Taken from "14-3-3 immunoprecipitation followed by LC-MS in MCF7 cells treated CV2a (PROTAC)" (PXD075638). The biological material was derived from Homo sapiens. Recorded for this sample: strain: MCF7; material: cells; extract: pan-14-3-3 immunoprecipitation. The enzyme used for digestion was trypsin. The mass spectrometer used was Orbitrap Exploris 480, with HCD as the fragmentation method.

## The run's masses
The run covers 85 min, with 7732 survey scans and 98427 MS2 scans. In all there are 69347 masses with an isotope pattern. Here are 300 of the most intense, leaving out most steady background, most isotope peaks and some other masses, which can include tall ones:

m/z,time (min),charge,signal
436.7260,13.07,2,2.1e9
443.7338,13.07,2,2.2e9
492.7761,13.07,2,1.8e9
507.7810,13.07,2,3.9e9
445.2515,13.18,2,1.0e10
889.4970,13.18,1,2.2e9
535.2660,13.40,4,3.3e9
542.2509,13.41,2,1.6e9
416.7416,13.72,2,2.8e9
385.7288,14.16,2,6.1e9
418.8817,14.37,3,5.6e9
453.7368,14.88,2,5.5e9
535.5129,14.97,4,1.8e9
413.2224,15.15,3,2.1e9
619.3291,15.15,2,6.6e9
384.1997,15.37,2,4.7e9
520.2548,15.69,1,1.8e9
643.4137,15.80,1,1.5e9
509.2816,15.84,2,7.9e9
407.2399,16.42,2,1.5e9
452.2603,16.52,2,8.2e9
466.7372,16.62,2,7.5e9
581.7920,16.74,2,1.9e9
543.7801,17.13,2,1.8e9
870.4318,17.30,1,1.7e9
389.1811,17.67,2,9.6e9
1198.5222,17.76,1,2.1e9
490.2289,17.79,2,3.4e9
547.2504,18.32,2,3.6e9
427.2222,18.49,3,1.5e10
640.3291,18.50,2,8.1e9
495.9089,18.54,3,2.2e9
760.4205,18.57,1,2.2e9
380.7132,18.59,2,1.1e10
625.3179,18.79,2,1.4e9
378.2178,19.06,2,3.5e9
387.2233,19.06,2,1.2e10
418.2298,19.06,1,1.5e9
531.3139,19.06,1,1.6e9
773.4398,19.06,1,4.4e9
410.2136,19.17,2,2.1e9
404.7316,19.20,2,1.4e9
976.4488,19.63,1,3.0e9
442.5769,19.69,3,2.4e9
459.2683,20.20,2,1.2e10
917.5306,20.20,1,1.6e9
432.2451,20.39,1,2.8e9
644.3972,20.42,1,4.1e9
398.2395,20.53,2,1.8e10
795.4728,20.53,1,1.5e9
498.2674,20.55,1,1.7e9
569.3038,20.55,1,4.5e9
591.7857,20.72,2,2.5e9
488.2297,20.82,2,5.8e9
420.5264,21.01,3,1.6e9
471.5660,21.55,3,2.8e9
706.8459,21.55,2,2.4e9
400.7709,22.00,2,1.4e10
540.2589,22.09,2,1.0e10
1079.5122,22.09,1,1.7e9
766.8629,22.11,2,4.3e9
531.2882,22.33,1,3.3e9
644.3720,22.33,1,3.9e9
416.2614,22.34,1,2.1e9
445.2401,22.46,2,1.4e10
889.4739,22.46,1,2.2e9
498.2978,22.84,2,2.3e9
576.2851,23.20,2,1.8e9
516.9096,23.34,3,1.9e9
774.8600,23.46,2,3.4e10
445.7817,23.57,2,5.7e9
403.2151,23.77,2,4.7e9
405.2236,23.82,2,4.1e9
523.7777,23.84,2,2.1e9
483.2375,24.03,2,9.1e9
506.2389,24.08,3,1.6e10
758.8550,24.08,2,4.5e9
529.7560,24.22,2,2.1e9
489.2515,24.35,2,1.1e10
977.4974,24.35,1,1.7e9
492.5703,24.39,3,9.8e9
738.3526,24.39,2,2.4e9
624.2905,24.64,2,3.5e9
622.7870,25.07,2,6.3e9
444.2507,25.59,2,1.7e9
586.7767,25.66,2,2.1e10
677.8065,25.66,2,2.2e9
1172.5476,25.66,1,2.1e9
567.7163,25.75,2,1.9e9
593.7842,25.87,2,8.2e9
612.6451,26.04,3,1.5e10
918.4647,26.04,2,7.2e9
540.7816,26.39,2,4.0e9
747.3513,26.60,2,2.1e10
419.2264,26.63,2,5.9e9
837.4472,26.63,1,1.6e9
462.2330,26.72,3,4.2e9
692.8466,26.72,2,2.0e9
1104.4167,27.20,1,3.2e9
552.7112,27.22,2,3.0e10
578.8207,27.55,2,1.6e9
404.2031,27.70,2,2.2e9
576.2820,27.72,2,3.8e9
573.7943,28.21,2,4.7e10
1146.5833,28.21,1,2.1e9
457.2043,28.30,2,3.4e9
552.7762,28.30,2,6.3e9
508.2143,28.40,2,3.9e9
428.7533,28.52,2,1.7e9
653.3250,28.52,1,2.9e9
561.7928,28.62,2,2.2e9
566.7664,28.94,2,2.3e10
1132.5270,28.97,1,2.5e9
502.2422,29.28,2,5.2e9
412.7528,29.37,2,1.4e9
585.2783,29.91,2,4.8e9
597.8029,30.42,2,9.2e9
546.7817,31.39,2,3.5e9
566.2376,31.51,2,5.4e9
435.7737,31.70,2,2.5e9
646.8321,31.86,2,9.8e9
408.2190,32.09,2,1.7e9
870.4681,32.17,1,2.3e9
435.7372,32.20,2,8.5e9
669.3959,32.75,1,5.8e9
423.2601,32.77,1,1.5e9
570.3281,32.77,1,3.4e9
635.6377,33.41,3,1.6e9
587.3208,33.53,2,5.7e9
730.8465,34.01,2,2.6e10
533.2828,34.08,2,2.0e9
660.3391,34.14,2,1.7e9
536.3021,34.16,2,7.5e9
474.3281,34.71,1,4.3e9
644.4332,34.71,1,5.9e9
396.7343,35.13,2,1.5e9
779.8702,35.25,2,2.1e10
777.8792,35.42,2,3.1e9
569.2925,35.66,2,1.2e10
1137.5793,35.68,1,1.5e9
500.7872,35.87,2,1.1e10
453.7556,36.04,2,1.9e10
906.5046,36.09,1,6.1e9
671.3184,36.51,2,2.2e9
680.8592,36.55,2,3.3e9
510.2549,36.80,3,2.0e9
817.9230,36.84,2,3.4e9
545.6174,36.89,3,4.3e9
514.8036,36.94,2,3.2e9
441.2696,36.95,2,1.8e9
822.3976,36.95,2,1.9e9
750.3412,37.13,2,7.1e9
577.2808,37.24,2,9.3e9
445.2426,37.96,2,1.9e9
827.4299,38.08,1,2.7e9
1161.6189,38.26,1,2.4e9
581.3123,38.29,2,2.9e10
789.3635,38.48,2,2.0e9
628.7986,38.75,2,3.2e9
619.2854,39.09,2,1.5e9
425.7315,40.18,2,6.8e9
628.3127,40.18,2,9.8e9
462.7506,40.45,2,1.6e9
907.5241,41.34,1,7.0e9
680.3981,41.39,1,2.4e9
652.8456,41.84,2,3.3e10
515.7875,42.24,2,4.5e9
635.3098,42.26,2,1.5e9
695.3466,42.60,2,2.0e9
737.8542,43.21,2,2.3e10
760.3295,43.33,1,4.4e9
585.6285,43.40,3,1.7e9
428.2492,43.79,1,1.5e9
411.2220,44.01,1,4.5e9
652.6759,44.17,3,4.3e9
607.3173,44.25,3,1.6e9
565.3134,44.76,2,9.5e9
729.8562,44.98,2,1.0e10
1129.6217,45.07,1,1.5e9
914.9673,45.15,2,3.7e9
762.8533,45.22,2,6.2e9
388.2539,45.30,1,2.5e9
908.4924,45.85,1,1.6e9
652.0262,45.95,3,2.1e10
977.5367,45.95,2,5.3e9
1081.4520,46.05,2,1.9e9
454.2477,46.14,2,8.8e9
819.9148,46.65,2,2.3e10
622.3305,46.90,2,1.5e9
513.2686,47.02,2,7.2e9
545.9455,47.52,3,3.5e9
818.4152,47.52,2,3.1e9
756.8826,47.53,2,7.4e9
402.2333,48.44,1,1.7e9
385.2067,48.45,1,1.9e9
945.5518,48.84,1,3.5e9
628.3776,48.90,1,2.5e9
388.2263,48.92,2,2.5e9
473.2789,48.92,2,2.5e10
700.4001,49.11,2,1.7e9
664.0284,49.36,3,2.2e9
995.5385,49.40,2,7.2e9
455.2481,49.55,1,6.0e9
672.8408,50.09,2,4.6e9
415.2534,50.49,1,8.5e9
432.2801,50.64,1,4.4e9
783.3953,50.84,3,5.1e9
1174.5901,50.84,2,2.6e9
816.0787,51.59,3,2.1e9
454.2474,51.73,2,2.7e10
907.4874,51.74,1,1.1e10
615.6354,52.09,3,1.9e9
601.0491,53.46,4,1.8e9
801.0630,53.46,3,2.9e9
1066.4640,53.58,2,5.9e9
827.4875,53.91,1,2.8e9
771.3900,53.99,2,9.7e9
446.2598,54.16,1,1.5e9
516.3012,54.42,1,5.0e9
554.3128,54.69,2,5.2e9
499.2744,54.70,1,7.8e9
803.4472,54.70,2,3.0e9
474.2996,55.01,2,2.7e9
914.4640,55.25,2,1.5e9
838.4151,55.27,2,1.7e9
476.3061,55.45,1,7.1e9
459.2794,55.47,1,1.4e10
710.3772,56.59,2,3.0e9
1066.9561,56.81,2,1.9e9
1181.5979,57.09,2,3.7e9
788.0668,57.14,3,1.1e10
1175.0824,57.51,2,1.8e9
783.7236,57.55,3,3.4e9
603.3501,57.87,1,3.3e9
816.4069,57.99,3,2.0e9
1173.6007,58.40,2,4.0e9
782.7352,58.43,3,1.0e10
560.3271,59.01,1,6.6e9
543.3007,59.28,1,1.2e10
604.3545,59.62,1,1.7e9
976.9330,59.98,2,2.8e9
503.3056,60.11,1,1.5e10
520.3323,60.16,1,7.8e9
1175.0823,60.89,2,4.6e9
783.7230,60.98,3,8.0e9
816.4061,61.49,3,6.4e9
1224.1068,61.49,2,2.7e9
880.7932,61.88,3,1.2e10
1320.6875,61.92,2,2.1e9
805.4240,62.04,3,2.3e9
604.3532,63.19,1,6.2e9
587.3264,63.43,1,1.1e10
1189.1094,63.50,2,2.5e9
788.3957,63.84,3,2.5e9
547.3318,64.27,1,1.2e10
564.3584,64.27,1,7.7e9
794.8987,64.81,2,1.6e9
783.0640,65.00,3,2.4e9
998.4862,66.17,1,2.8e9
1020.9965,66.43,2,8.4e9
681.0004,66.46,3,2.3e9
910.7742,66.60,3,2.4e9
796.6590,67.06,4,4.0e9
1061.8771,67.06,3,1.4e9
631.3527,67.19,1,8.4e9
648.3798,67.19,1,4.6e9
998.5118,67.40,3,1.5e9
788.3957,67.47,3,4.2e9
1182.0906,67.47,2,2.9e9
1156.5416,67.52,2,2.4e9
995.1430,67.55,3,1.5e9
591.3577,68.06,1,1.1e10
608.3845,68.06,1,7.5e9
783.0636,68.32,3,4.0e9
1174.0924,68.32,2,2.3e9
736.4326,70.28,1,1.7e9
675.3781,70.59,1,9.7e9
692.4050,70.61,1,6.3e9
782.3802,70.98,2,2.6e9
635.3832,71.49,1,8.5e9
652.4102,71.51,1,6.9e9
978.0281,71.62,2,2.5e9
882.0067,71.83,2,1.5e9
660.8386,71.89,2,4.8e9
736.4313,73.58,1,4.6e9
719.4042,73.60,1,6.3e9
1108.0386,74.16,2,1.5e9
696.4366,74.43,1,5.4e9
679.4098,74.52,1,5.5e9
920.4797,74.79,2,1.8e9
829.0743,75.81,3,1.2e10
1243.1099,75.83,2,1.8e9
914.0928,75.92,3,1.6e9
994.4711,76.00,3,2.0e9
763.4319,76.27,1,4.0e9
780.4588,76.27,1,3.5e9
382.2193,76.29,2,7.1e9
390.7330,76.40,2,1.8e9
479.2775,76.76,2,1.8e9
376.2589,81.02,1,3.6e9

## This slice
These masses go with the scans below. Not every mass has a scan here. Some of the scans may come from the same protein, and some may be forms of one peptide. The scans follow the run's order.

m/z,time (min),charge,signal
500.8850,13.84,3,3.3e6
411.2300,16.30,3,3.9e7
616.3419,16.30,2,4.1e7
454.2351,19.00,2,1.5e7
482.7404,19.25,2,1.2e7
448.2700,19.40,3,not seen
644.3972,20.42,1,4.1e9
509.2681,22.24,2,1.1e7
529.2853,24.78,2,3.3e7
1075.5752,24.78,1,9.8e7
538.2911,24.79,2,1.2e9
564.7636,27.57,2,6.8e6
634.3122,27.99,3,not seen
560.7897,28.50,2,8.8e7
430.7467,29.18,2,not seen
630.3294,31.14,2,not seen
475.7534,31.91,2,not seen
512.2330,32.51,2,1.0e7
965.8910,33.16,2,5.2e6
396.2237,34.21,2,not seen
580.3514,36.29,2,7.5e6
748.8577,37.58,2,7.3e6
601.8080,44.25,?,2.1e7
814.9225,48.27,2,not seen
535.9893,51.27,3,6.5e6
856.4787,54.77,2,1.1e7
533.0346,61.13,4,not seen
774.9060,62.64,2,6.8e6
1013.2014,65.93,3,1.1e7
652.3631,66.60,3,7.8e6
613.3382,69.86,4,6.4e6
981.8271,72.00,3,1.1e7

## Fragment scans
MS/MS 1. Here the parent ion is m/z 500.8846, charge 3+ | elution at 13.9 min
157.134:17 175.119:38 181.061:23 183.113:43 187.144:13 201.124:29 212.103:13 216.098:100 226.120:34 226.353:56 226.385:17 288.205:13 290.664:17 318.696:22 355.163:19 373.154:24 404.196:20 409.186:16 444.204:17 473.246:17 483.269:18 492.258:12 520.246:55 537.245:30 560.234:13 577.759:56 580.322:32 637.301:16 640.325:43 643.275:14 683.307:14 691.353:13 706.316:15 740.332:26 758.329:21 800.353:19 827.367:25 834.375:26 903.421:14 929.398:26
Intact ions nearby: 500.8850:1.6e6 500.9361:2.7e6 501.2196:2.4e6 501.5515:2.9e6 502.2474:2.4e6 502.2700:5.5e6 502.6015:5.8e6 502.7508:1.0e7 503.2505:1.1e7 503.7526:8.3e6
Suggested sequence: SQMPQEC[Carbamidomethyl]PVC[Carbamidomethyl]HK [99%]
Source protein: Zinc finger and BTB domain-containing protein 7B (ZBTB7B, O15156)
Matched peaks:
* 444.204 = y3
* 640.325 = y5
* 800.353 = y6
* 929.398 = y7
* 577.759 = y9++
* 643.275 = y10++
* 216.098 = b2
* 355.163 = internal-PQE

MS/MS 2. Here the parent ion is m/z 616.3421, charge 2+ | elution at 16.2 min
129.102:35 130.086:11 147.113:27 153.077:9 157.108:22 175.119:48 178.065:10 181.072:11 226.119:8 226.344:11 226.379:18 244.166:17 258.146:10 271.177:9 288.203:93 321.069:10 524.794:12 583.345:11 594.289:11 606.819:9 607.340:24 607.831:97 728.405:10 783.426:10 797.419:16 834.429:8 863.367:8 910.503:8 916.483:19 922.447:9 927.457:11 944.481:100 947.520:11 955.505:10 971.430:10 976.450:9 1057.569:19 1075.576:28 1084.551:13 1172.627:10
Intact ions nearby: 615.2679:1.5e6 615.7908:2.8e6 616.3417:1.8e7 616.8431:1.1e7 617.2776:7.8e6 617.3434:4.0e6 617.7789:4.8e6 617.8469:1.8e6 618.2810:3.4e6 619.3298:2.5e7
Suggested sequence: RQLSSGVSEIR [99%]
Source protein: Heat shock protein beta-1 (HSPB1, P04792)
Matched peaks:
* 175.119 = y1
* 288.203 = y2
* 834.429 = y8
* 947.520 = y9
* 1075.576 = y10
* 728.405 = b7
* 944.481 = b9
* 1057.569 = b10
* 157.108 = y1-H2O
* 271.177 = y2-NH3
* 927.457 = b9-NH3
* 916.483 = a9
* 607.340 = precursor-H2O++
* 607.831 = precursor-NH3++

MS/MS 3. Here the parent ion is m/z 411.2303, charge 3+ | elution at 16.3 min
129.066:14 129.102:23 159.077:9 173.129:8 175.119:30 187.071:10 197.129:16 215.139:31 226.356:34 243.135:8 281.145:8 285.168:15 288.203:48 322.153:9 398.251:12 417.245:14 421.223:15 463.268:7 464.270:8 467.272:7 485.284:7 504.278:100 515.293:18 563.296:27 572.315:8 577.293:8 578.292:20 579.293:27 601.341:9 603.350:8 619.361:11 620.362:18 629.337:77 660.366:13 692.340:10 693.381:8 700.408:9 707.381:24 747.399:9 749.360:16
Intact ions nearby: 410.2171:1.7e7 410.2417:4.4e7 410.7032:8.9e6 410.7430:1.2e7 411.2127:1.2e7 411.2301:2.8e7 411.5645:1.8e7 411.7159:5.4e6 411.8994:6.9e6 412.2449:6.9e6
Suggested sequence: RQLSSGVSEIR [99%]
Source protein: Heat shock protein beta-1 (HSPB1, P04792)
Matched peaks:
* 175.119 = y1
* 288.203 = y2
* 417.245 = y3
* 504.278 = y4
* 603.350 = y5
* 660.366 = y6
* 747.399 = y7
* 285.168 = b2
* 398.251 = b3
* 485.284 = b4
* 572.315 = b5
* 629.337 = b6
* 467.272 = b4-H2O
* 601.341 = a6
* 215.139 = internal-EI-CO
* 243.135 = internal-EI

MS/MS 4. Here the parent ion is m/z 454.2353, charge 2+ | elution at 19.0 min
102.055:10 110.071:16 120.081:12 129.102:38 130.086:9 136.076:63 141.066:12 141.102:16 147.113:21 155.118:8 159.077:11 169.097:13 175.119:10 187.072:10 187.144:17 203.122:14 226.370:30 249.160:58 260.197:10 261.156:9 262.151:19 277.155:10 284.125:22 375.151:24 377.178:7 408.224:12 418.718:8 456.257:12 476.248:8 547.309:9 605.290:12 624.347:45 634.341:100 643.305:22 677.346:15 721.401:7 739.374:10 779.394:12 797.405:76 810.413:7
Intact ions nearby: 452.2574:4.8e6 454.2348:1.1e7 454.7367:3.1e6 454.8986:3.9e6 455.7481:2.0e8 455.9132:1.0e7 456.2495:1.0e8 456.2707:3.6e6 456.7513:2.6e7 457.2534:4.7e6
Suggested sequence: PADPAPPSR [99%]
Source protein: Protein phosphatase Slingshot homolog 1 (SSH1, Q8WYL5)
Matched peaks:
* 175.119 = y1
* 262.151 = y2
* 456.257 = y4
* 624.347 = y6
* 739.374 = y7
* 810.413 = y8
* 169.097 = b2
* 284.125 = b3
* 141.102 = a2

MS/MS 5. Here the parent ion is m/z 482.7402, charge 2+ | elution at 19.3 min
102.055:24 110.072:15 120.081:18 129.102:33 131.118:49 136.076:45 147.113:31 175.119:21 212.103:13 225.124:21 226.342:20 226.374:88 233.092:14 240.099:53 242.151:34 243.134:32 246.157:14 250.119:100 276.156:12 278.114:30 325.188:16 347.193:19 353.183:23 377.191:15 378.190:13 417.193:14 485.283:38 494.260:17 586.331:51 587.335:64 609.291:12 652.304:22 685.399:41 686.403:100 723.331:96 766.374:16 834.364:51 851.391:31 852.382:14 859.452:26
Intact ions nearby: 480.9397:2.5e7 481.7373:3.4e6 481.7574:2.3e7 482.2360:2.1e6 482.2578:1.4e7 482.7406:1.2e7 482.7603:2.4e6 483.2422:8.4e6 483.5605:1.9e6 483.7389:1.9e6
Suggested sequence: LQNDFAEK [99%]
Source protein: Homeobox protein cut-like 1 (CUX1, P39880)
Matched peaks:
* 147.113 = y1
* 276.156 = y2
* 347.193 = y3
* 494.260 = y4
* 609.291 = y5
* 723.331 = y6
* 851.391 = y7
* 242.151 = b2
* 129.102 = y1-H2O
* 834.364 = y7-NH3
* 417.193 = y7-H2O++
* 225.124 = b2-NH3
* 102.055 = imm. E
* 120.081 = imm. F

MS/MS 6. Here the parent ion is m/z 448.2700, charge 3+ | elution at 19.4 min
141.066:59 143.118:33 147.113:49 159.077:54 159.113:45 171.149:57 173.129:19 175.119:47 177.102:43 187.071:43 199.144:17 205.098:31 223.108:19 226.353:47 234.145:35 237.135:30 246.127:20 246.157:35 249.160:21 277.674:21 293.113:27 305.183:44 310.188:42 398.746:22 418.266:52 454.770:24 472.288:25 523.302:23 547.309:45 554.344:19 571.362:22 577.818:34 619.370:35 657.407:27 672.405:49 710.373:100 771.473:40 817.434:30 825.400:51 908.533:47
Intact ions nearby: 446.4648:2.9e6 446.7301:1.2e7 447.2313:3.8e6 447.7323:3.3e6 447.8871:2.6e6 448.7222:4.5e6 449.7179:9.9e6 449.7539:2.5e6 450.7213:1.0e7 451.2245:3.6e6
Suggested sequence: VVVHHVTVSPLR [99%]
Source protein: Zinc finger protein 40 (HIVEP1, P15822)
Matched peaks:
* 175.119 = y1
* 472.288 = y4
* 571.362 = y5
* 672.405 = y6
* 771.473 = y7
* 908.533 = y8
* 454.770 = y8++
* 523.302 = y9++
* 199.144 = b2
* 171.149 = a2
Likely co-fragmented peptide: ADYEIASK/2 at m/z 448.72, with y1 147.113, b2 187.071, y2 234.145, y3 305.183, y4 418.266, y5 547.309, y6 710.373, y7 825.400

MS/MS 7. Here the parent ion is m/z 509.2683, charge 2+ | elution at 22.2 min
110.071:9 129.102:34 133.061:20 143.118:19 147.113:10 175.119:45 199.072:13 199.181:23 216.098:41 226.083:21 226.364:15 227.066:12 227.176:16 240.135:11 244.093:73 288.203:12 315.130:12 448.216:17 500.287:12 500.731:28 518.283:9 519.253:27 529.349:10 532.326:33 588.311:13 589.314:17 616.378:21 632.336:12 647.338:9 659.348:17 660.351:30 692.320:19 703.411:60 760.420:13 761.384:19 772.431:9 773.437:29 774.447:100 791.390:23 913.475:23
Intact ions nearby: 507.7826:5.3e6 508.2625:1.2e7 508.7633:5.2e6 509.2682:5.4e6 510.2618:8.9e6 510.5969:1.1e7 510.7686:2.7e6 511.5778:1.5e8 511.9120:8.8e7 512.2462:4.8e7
Suggested sequence: NEASSQLLR [99%]
Source protein: Protein THEM6 (THEM6, Q8WUY1)
Matched peaks:
* 175.119 = y1
* 288.203 = y2
* 529.349 = y4
* 616.378 = y5
* 703.411 = y6
* 774.447 = y7
* 244.093 = b2
* 315.130 = b3
* 226.083 = b2-H2O
* 227.066 = b2-NH3
* 216.098 = a2
* 199.181 = internal-LL-CO
* 227.176 = internal-LL

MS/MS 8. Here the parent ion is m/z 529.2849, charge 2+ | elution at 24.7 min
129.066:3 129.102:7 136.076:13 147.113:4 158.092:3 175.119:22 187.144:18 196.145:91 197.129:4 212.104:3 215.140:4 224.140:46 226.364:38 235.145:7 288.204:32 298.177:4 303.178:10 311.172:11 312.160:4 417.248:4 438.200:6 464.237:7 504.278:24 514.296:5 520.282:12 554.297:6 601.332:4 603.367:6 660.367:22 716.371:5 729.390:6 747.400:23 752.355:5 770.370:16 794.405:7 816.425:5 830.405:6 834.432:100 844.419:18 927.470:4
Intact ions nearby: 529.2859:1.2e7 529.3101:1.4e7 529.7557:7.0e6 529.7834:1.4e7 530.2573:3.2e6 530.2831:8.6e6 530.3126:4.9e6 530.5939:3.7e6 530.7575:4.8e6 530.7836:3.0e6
Suggested sequence: none found

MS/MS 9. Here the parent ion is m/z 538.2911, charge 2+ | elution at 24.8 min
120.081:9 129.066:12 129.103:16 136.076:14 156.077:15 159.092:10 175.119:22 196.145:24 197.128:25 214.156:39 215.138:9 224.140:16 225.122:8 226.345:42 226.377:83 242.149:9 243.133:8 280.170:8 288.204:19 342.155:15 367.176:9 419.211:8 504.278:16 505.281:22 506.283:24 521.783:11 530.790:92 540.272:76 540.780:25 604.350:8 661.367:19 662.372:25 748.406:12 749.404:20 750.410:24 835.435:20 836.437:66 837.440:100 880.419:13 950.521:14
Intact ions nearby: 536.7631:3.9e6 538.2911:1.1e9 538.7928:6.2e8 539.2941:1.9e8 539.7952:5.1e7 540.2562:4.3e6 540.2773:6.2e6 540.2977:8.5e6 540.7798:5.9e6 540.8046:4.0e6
Relative to scan 3, the neutral mass is about 156.10 Da lighter. Shared peaks include scan 3's y1, y2 and y4. Shifted by that mass: scan 3's b3 to 242.149 (b2 here).
Suggested sequence: QLSSGVSEIR [90%]
Source protein: Heat shock protein beta-1 (HSPB1, P04792)
Matched peaks:
* 175.119 = y1
* 288.204 = y2
* 504.278 = y4
* 242.149 = b2
* 224.140 = b2-H2O
* 225.122 = b2-NH3
* 214.156 = a2

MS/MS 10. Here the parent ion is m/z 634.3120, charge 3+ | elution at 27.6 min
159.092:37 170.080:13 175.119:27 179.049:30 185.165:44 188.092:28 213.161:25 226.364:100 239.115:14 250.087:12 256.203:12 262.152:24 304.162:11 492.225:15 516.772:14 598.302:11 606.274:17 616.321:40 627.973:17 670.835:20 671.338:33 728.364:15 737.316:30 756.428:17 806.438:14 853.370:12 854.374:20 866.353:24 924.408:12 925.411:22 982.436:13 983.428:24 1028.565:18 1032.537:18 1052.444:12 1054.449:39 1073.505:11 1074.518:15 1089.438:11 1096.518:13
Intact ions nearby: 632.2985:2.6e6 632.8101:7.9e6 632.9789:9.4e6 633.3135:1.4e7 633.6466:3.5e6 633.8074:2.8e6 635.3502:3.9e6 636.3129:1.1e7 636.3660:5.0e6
Suggested sequence: C[Carbamidomethyl]EHNLSKPEFNPTSIK [60%]
Source protein: Dynactin subunit 4 (DCTN4, Q9UJW0), if the peptide is right
Matched peaks:
* 806.438 = y7
* 1032.537 = y9
* 516.772 = y9++

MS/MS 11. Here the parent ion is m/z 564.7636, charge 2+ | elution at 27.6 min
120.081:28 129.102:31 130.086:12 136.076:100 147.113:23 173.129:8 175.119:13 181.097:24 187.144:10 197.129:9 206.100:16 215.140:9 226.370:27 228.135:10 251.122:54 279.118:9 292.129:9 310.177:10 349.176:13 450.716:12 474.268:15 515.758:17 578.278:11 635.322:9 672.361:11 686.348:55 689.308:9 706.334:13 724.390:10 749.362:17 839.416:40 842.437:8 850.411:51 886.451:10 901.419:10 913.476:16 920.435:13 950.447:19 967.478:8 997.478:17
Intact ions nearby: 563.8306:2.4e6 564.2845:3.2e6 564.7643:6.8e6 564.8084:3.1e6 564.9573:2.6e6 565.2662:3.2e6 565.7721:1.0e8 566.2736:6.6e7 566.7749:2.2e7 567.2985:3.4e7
Suggested sequence: MFTNNTC[Carbamidomethyl]LK [99%]
Source protein: E3 ubiquitin-protein ligase HECW2 (HECW2, Q9P2P5)
Matched peaks:
* 147.113 = y1
* 635.322 = y5
* 749.362 = y6
* 850.411 = y7
* 997.478 = y8
* 279.118 = b2
* 129.102 = y1-H2O
* 130.086 = y1-NH3
* 251.122 = a2
* 120.081 = imm. F
Likely co-fragmented peptide: LTAGVPDTPTR/2 at m/z 564.31, with y1 175.119, b2 215.140, y4 474.268, y6 686.348, y8 842.437, y9 913.476

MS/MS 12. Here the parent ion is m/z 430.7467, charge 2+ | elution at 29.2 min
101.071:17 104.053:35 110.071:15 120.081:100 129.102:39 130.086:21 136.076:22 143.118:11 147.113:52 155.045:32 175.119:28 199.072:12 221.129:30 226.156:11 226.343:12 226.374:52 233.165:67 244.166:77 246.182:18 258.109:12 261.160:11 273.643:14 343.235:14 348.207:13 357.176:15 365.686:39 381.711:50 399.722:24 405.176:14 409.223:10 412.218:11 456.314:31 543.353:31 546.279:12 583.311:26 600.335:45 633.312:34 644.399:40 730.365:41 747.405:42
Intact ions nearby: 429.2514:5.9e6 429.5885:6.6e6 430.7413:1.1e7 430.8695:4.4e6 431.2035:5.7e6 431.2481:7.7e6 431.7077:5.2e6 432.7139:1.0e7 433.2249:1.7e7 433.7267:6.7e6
Suggested sequence: LFQEVPK [99%]
Source protein: Homeobox protein cut-like 1 (CUX1, P39880) (or a close relative)
Matched peaks:
* 147.113 = y1
* 244.166 = y2
* 343.235 = y3
* 600.335 = y5
* 747.405 = y6
* 261.160 = b2
* 129.102 = y1-H2O
* 130.086 = y1-NH3
* 226.156 = y2-H2O
* 583.311 = y5-NH3
* 233.165 = a2
* 258.109 = internal-QE
* 357.176 = internal-QEV
* 405.176 = internal-FQE
* 101.071 = imm. Q
* 120.081 = imm. F

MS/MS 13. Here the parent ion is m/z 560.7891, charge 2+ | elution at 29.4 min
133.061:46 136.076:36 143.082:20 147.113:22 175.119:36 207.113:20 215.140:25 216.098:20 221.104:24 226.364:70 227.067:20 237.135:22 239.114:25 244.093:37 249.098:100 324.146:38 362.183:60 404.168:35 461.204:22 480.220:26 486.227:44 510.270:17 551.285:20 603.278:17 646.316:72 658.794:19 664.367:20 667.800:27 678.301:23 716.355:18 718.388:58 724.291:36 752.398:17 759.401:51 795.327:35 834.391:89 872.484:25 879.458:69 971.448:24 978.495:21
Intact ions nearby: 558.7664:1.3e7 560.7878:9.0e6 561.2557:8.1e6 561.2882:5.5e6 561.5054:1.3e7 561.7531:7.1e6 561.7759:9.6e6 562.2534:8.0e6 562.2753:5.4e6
Suggested sequence: [Gln->pyro-Glu]-QHLLGTSPER [90%]
Source protein: Protein THEM6 (THEM6, Q8WUY1)
Matched peaks:
* 175.119 = y1
* 646.316 = y6
* 759.401 = y7
* 872.484 = y8
* 249.098 = b2
* 362.183 = b3
* 221.104 = a2
Likely co-fragmented peptide: HVDQEDAIEAYHGVC[Carbamidomethyl]QTNR/4 at m/z 561.26, with b2 237.135, b4 480.220, y5 678.301, b6 724.291, b7 795.327, y7 834.391, y8 971.448

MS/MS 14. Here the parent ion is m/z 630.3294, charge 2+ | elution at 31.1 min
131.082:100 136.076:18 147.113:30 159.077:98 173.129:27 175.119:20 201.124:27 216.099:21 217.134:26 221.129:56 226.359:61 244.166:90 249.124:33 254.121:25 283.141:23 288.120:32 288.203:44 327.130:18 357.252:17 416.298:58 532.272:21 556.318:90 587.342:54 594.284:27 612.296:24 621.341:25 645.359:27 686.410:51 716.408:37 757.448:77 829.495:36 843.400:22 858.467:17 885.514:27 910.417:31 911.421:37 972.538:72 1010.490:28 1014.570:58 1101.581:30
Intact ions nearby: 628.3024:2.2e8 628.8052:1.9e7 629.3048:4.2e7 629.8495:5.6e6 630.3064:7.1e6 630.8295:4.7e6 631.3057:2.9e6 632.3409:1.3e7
Suggested sequence: SAESQAVTELPK [99%]
Source protein: Zinc finger protein 40 (HIVEP1, P15822)
Matched peaks:
* 147.113 = y1
* 244.166 = y2
* 357.252 = y3
* 587.342 = y5
* 686.410 = y6
* 757.448 = y7
* 885.514 = y8
* 972.538 = y9
* 1101.581 = y10
* 159.077 = b2
* 288.120 = b3
* 131.082 = a2
* 173.129 = internal-VT-CO
* 201.124 = internal-VT
* 216.099 = internal-SQ

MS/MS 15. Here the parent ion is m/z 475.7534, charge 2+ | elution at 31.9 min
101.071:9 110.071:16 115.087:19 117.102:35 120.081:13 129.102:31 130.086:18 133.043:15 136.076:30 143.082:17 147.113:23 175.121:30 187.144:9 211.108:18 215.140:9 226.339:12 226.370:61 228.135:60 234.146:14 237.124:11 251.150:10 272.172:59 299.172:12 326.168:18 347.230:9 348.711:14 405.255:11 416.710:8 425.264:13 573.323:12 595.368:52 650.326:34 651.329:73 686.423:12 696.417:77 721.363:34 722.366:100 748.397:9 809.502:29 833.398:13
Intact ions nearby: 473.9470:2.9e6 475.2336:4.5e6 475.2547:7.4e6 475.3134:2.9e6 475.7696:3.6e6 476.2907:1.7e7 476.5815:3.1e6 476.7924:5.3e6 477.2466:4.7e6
Suggested sequence: TTTFIDPR [40%]; or GVAAGSSSSVK picked at isotope +1 [15%]
Source protein: E3 ubiquitin-protein ligase HECW2 (HECW2, Q9P2P5), if the peptide is right
Matched peaks (first sequence):
* 175.121 = y1
* 272.172 = y2
* 748.397 = y6
* 416.710 = y7-NH3++
* 120.081 = imm. F

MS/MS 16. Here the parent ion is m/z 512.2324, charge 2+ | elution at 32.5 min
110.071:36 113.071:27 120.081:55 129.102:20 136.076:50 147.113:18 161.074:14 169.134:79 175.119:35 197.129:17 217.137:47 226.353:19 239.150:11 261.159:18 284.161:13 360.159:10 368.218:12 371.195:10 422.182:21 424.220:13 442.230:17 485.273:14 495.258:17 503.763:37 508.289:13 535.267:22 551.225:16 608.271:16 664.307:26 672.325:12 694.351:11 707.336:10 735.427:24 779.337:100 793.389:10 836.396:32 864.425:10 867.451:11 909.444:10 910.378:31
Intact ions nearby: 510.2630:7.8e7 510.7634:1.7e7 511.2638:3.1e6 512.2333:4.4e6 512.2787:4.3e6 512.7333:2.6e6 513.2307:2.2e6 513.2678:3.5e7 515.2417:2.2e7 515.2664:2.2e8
Suggested sequence: LMDLEC[Carbamidomethyl]SR [99%]
Source protein: Exocyst complex component 3 (EXOC3, O60645)
Matched peaks:
* 175.119 = y1
* 422.182 = y3
* 551.225 = y4
* 664.307 = y5
* 779.337 = y6
* 910.378 = y7
* 360.159 = b3
* 217.137 = a2

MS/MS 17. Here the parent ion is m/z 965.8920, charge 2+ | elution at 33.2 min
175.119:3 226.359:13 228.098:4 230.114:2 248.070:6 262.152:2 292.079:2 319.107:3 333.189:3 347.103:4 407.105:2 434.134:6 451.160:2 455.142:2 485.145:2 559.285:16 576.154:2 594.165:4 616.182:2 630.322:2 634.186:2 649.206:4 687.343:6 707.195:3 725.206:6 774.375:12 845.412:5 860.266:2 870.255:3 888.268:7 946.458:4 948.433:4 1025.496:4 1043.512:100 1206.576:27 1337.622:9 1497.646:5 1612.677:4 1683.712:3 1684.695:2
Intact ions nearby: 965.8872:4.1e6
Suggested sequence: SC[Carbamidomethyl]ADC[Carbamidomethyl]MYPTASGAPEASR [99%]
Source protein: Protein phosphatase Slingshot homolog 1 (SSH1, Q8WYL5)
Matched peaks:
* 175.119 = y1
* 262.152 = y2
* 333.189 = y3
* 559.285 = y5
* 630.322 = y6
* 687.343 = y7
* 774.375 = y8
* 845.412 = y9
* 946.458 = y10
* 1043.512 = y11
* 1206.576 = y12
* 1337.622 = y13
* 1497.646 = y14
* 1612.677 = y15
* 1683.712 = y16
* 248.070 = b2
* 319.107 = b3
* 434.134 = b4
* 594.165 = b5
* 725.206 = b6
* 888.268 = b7
* 1025.496 = y11-H2O
* 576.154 = b5-H2O
* 707.195 = b6-H2O
* 870.255 = b7-H2O
* 292.079 = internal-C[Carbamidomethyl]M
* 347.103 = internal-C[Carbamidomethyl]AD
* 407.105 = internal-DC[Carbamidomethyl]M
* 455.142 = internal-C[Carbamidomethyl]MY

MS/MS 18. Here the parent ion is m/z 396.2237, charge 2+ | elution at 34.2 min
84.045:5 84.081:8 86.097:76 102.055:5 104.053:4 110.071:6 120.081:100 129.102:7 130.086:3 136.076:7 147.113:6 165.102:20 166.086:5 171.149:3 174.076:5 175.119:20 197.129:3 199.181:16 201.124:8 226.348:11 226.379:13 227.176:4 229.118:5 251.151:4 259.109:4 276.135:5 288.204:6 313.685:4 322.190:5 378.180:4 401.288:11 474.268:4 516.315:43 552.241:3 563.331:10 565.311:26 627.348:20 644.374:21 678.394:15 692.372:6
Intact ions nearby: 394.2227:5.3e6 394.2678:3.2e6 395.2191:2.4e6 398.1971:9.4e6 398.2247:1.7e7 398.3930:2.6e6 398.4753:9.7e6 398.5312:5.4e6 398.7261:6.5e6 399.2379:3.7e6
Suggested sequence: VEFAGIR [85%]; or DLAFGLR [5%]
Source protein: GATOR1 complex protein DEPDC5 (DEPDC5, O75140)
Matched peaks (first sequence):
* 175.119 = y1
* 288.204 = y2
* 563.331 = y5
* 692.372 = y6
* 229.118 = b2
* 201.124 = a2
* 276.135 = internal-FAG
* 84.045 = imm. E-H2O
* 86.097 = imm. L/I
* 102.055 = imm. E
* 120.081 = imm. F

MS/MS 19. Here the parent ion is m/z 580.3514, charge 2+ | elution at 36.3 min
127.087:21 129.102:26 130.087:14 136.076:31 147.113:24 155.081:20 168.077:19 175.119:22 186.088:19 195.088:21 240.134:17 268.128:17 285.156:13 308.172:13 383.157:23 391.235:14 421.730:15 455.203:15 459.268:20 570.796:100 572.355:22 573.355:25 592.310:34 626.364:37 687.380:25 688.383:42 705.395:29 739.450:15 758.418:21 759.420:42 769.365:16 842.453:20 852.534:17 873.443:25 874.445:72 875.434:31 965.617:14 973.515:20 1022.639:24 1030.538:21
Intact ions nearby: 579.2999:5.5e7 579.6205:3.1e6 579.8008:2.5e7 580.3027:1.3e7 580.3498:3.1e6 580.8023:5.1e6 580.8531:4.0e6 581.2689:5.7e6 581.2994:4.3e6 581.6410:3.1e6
Suggested sequence: HGLLLPASPVR [99%]
Source protein: PPP2R1A-PPP2R2A-interacting phosphatase regulator 1 (PABIR1, Q96E09)
Matched peaks:
* 175.119 = y1
* 626.364 = y6
* 739.450 = y7
* 852.534 = y8
* 965.617 = y9
* 1022.639 = y10
* 195.088 = b2
* 308.172 = b3
Likely co-fragmented peptide: QGVDADINGLR/2 at m/z 579.30, with b2 186.088, b3 285.156, y4 459.268, y5 572.355, y6 687.380, y7 758.418, y8 873.443

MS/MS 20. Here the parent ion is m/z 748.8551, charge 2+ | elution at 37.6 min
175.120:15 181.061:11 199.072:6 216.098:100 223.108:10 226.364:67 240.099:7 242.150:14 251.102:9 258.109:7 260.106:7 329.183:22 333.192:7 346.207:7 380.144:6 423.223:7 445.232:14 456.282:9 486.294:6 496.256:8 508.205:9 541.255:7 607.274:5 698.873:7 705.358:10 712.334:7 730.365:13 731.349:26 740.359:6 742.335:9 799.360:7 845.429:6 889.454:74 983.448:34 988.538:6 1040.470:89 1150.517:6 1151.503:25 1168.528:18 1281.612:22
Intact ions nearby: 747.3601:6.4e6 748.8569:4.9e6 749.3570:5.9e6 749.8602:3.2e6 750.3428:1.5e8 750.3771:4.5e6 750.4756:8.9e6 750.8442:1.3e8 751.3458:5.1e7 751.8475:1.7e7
Suggested sequence: SQLQGPSSSEYWK [99%]
Source protein: Homeobox protein cut-like 1 (CUX1, P39880)
Matched peaks:
* 333.192 = y2
* 496.256 = y3
* 712.334 = y5
* 799.360 = y6
* 983.448 = y8
* 1040.470 = y9
* 1168.528 = y10
* 1281.612 = y11
* 216.098 = b2
* 329.183 = b3
* 1150.517 = y10-H2O
* 1151.503 = y10-NH3
* 199.072 = b2-NH3
* 242.150 = internal-QL
* 380.144 = internal-SEY

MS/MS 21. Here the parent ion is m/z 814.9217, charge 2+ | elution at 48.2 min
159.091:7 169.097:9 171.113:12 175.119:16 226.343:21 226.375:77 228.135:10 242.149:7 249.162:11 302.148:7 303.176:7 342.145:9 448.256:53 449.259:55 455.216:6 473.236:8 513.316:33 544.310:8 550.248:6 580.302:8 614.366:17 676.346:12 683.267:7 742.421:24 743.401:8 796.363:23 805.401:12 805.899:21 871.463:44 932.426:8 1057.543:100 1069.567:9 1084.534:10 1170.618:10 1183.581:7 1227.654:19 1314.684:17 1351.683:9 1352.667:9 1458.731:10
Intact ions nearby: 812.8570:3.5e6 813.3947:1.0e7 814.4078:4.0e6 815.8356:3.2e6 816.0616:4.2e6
Suggested sequence: VAGSSGIWEQTPQIR [99%]
Source protein: Zinc finger protein 40 (HIVEP1, P15822)
Matched peaks:
* 175.119 = y1
* 513.316 = y4
* 614.366 = y5
* 742.421 = y6
* 871.463 = y7
* 1057.543 = y8
* 1170.618 = y9
* 1227.654 = y10
* 1314.684 = y11
* 1458.731 = y13
* 171.113 = b2
* 228.135 = b3
* 242.149 = internal-QI
* 159.091 = imm. W

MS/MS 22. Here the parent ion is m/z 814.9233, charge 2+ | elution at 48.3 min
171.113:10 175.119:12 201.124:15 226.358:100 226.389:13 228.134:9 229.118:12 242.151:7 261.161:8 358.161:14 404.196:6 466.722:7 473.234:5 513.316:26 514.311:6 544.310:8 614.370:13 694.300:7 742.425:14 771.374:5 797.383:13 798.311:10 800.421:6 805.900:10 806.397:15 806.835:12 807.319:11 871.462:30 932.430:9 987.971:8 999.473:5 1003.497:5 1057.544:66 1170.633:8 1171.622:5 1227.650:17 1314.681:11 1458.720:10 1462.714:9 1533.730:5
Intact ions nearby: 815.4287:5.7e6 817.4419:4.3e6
The same precursor as scan 21 and at about the same time. Shared peaks include that scan's y5, y6, y7, y8, y9, y10, y11 and y13.
Suggested sequence: VAGSSGIWEQTPQIR [99%]
Source protein: Zinc finger protein 40 (HIVEP1, P15822)
Matched peaks:
* 175.119 = y1
* 513.316 = y4
* 614.370 = y5
* 742.425 = y6
* 871.462 = y7
* 1057.544 = y8
* 1170.633 = y9
* 1227.650 = y10
* 1314.681 = y11
* 1458.720 = y13
* 171.113 = b2
* 228.134 = b3
* 242.151 = internal-QI

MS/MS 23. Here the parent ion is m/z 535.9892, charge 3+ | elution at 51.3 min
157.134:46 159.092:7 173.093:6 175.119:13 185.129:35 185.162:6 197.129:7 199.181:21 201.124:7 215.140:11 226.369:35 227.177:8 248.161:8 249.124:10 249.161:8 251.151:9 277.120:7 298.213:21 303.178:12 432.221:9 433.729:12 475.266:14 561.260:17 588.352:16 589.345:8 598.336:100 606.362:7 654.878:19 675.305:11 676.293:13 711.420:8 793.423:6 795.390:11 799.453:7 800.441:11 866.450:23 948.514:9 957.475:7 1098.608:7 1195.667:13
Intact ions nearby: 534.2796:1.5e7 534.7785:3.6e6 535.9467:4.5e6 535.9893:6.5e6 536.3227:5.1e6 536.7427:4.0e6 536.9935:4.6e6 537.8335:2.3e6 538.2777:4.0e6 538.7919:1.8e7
Suggested sequence: ALLLPGQMRPPLATK [90%]
Source protein: Zinc finger protein 40 (HIVEP1, P15822)
Matched peaks:
* 248.161 = y2
* 1098.608 = y10
* 1195.667 = y11
* 598.336 = y11++
* 654.878 = y12++
* 711.420 = y13++
* 185.129 = b2
* 298.213 = b3
* 157.134 = a2
* 173.093 = internal-AT
* 199.181 = internal-LL-CO
* 227.177 = internal-LL

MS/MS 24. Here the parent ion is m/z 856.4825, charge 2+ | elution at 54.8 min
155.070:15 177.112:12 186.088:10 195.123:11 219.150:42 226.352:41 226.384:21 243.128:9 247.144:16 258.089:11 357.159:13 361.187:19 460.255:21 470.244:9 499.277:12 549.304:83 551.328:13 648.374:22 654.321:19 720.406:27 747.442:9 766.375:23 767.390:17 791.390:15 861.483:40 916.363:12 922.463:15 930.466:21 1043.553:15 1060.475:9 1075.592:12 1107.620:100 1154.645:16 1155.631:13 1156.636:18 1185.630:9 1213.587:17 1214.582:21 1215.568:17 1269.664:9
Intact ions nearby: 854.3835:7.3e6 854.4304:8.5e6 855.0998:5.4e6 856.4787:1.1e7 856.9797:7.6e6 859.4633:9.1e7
Suggested sequence: unidentified

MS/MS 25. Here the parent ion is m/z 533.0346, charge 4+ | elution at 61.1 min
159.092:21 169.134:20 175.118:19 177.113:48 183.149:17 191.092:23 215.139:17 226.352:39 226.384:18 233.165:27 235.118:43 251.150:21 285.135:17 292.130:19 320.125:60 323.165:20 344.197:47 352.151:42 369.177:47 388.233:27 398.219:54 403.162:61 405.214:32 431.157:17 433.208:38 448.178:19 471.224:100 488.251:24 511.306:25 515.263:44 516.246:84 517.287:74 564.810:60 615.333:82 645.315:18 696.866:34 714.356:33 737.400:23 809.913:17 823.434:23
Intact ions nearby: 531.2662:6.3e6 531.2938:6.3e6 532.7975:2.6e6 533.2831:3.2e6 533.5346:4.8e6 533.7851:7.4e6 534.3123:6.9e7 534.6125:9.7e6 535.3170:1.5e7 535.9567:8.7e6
Suggested sequence: LFHLPEYTWR[Dimethyl]LPC[Carbamidomethyl]GGVR [85%]
Source protein: TNFAIP3-interacting protein 1 (TNIP1, Q15025)
Matched peaks:
* 175.118 = y1
* 388.233 = y4
* 645.315 = y6
* 323.165 = y6++
* 564.810 = y9++
* 615.333 = y10++
* 696.866 = y11++
* 809.913 = y13++
* 398.219 = b3
* 511.306 = b4
* 737.400 = b6
* 233.165 = a2
* 159.092 = imm. W

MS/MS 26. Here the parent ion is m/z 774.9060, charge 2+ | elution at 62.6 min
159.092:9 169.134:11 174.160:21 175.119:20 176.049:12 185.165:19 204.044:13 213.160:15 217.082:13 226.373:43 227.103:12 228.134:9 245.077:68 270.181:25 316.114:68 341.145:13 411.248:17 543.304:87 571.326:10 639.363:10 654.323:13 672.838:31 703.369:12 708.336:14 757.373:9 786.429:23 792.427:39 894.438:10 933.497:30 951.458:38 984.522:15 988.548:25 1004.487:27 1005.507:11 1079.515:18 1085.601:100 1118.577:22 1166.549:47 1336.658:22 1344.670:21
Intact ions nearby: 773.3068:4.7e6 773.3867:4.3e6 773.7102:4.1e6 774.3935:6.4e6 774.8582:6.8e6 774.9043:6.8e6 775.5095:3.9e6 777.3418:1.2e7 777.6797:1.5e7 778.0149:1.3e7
Suggested sequence: VLGLSQGSVSDMLSR [99%]
Source protein: Homeobox protein cut-like 1 (CUX1, P39880) (or a close relative)
Matched peaks:
* 175.119 = y1
* 708.336 = y6
* 894.438 = y8
* 951.458 = y9
* 1079.515 = y10
* 1166.549 = y11
* 1336.658 = y13
* 213.160 = b2
* 270.181 = b3
* 185.165 = a2

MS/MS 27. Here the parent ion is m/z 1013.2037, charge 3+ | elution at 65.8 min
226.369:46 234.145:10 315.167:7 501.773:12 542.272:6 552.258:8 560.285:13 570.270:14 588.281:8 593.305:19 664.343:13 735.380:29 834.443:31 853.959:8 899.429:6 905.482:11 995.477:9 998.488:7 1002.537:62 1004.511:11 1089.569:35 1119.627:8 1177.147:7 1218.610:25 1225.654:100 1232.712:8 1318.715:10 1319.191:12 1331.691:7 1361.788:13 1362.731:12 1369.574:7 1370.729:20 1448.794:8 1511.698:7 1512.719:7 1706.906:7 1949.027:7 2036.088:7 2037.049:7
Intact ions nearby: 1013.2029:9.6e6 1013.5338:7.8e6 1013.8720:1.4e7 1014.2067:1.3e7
Suggested sequence: LGGSSWPGYVRPLPPAAIESPAVAAPAYSR [90%]
Source protein: Heat shock protein beta-1 (HSPB1, P04792)
Matched peaks:
* 593.305 = y5
* 664.343 = y6
* 735.380 = y7
* 834.443 = y8
* 905.482 = y9
* 1002.537 = y10
* 501.773 = y10++
* 1089.569 = y11
* 1218.610 = y12
* 1331.691 = y13
* 1177.147 = y23++
* 1225.654 = y24++
* 1318.715 = y25++
* 315.167 = b4
* 588.281 = b6
* 1370.729 = b13
* 1706.906 = b17
* 853.959 = b17++
* 1949.027 = b19
* 2036.088 = b20
* 570.270 = b6-H2O
* 560.285 = a6

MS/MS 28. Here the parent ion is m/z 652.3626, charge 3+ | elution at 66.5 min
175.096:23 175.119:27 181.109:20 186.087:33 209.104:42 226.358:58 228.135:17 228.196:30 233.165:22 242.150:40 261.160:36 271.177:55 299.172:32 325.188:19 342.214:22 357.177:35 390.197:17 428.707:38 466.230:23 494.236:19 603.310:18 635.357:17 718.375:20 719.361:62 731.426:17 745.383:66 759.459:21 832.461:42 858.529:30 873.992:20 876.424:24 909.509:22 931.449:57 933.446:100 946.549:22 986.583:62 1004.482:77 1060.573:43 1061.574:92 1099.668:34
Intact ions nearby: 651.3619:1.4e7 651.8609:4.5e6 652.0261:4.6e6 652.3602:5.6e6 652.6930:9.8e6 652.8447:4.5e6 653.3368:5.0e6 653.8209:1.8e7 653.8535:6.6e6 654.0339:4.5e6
Suggested sequence: HAGDLPQHLQVMINLLR [99%]
Source protein: Protein phosphatase Slingshot homolog 1 (SSH1, Q8WYL5)
Matched peaks:
* 175.119 = y1
* 759.459 = y6
* 858.529 = y7
* 986.583 = y8
* 1099.668 = y9
* 731.426 = y12++
* 873.992 = y15++
* 909.509 = y16++
* 209.104 = b2
* 494.236 = b5
* 428.707 = b8++
* 271.177 = y2-NH3
* 181.109 = a2
* 357.177 = internal-AGDL

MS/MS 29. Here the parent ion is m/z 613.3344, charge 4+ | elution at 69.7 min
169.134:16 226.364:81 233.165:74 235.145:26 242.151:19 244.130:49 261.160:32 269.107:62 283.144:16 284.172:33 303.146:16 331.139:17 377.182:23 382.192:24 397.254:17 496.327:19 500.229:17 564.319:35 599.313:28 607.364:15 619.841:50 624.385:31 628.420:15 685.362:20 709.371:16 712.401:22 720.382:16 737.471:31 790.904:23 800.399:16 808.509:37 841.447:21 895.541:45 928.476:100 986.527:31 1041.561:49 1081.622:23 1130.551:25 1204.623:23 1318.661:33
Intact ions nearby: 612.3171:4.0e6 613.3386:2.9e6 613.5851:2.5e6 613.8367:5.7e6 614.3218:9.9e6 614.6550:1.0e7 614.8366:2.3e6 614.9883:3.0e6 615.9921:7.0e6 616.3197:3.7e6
Suggested sequence: MHIFKPVSVQAMWSALQVLHK [99%]
Source protein: Protein phosphatase Slingshot homolog 1 (SSH1, Q8WYL5)
Matched peaks:
* 284.172 = y2
* 397.254 = y3
* 496.327 = y4
* 624.385 = y5
* 737.471 = y6
* 808.509 = y7
* 895.541 = y8
* 1081.622 = y9
* 269.107 = b2
* 382.192 = b3
* 619.841 = b11++
* 685.362 = b12++
* 607.364 = y5-NH3
Likely co-fragmented peptide: IFYVNYLSELSEHVK/3 at m/z 614.32, with b2 261.160, y5 599.313, y6 712.401, b6 800.399, y7 841.447, y8 928.476, y9 1041.561, y10 1204.623, y11 1318.661

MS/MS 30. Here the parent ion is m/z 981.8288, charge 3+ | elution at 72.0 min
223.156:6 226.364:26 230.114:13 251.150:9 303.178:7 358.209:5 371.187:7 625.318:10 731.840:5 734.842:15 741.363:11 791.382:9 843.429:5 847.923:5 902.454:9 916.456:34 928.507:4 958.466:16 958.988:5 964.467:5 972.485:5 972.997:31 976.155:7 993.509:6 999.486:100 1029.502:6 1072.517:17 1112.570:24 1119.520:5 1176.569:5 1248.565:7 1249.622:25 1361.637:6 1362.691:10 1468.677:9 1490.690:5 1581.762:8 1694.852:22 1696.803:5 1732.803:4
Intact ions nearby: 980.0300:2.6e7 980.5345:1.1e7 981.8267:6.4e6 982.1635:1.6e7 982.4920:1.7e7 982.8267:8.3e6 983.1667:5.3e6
Suggested sequence: unassigned

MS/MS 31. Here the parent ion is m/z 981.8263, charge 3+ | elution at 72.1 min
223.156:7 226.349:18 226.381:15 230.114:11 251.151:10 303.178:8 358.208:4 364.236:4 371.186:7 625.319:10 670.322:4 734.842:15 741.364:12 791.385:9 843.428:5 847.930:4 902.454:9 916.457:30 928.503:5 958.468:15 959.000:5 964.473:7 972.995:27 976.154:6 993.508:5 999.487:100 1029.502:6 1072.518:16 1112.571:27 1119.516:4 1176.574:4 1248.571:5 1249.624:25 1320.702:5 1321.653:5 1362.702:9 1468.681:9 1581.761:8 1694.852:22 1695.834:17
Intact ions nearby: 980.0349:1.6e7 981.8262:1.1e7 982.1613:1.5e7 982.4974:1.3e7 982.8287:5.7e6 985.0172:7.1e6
Suggested sequence: not identified

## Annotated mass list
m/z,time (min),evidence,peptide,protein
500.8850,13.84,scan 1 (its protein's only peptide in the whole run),SQMPQEC[Carbamidomethyl]PVC[Carbamidomethyl]HK,ZBTB7B (rests on one peptide)
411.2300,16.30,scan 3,RQLSSGVSEIR,HSPB1
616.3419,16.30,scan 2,RQLSSGVSEIR,HSPB1
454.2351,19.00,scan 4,PADPAPPSR,SSH1
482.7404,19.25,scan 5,LQNDFAEK,CUX1
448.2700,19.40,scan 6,VVVHHVTVSPLR,HIVEP1
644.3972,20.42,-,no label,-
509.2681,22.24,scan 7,NEASSQLLR,THEM6
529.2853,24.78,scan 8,no label,-
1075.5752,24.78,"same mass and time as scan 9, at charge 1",QLSSGVSEIR,HSPB1
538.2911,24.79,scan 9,QLSSGVSEIR,HSPB1
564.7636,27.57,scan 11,MFTNNTC[Carbamidomethyl]LK,HECW2
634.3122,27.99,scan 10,C[Carbamidomethyl]EHNLSKPEFNPTSIK (uncertain),"DCTN4, if the peptide is right"
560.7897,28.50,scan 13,[Gln->pyro-Glu]-QHLLGTSPER,THEM6
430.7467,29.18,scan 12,LFQEVPK,CUX1 (or a close relative)
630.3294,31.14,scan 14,SAESQAVTELPK,HIVEP1
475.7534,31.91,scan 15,TTTFIDPR (only a guess),"HECW2, if the peptide is right"
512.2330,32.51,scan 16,LMDLEC[Carbamidomethyl]SR,EXOC3
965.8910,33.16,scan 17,SC[Carbamidomethyl]ADC[Carbamidomethyl]MYPTASGAPEASR,SSH1
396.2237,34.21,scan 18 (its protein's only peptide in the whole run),VEFAGIR,DEPDC5 (rests on one peptide)
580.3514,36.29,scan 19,HGLLLPASPVR,PABIR1
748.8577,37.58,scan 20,SQLQGPSSSEYWK,CUX1
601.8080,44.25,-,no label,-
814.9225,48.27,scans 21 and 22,VAGSSGIWEQTPQIR,HIVEP1
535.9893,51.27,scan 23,ALLLPGQMRPPLATK,HIVEP1
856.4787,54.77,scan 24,no label,-
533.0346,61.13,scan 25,LFHLPEYTWR[Dimethyl]LPC[Carbamidomethyl]GGVR,TNIP1
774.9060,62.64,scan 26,VLGLSQGSVSDMLSR,CUX1 (or a close relative)
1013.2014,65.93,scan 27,LGGSSWPGYVRPLPPAAIESPAVAAPAYSR,HSPB1
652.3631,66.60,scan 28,HAGDLPQHLQVMINLLR,SSH1
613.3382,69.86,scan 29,MHIFKPVSVQAMWSALQVLHK,SSH1
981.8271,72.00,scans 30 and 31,no label,-

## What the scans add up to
- Scans 2, 3, 9 and 27: 3 peptides of Heat shock protein beta-1 (HSPB1, P04792). These scans cover residues 46-75 and 79-89 of its 205 residues.
- Scans 4, 17, 28 and 29: 4 peptides of Protein phosphatase Slingshot homolog 1 (SSH1, Q8WYL5). These scans cover residues 70-86, 167-187, 648-665 and 836-844 of its 1049 residues.
- Scans 5, 12, 20 and 26: 4 peptides of Homeobox protein cut-like 1 (CUX1, P39880). These scans cover residues 168-175, 641-647, 868-880 and 970-984 of its 1505 residues. 2 of the peptides could also come from a close relative.
- Scans 6, 14, 21, 22 and 23: 4 peptides of Zinc finger protein 40 (HIVEP1, P15822). These scans cover residues 551-574, 728-742 and 1015-1029 of its 2718 residues.
- Scans 7 and 13: 2 peptides of Protein THEM6 (THEM6, Q8WUY1). These scans cover residues 153-162 and 188-196 of its 208 residues.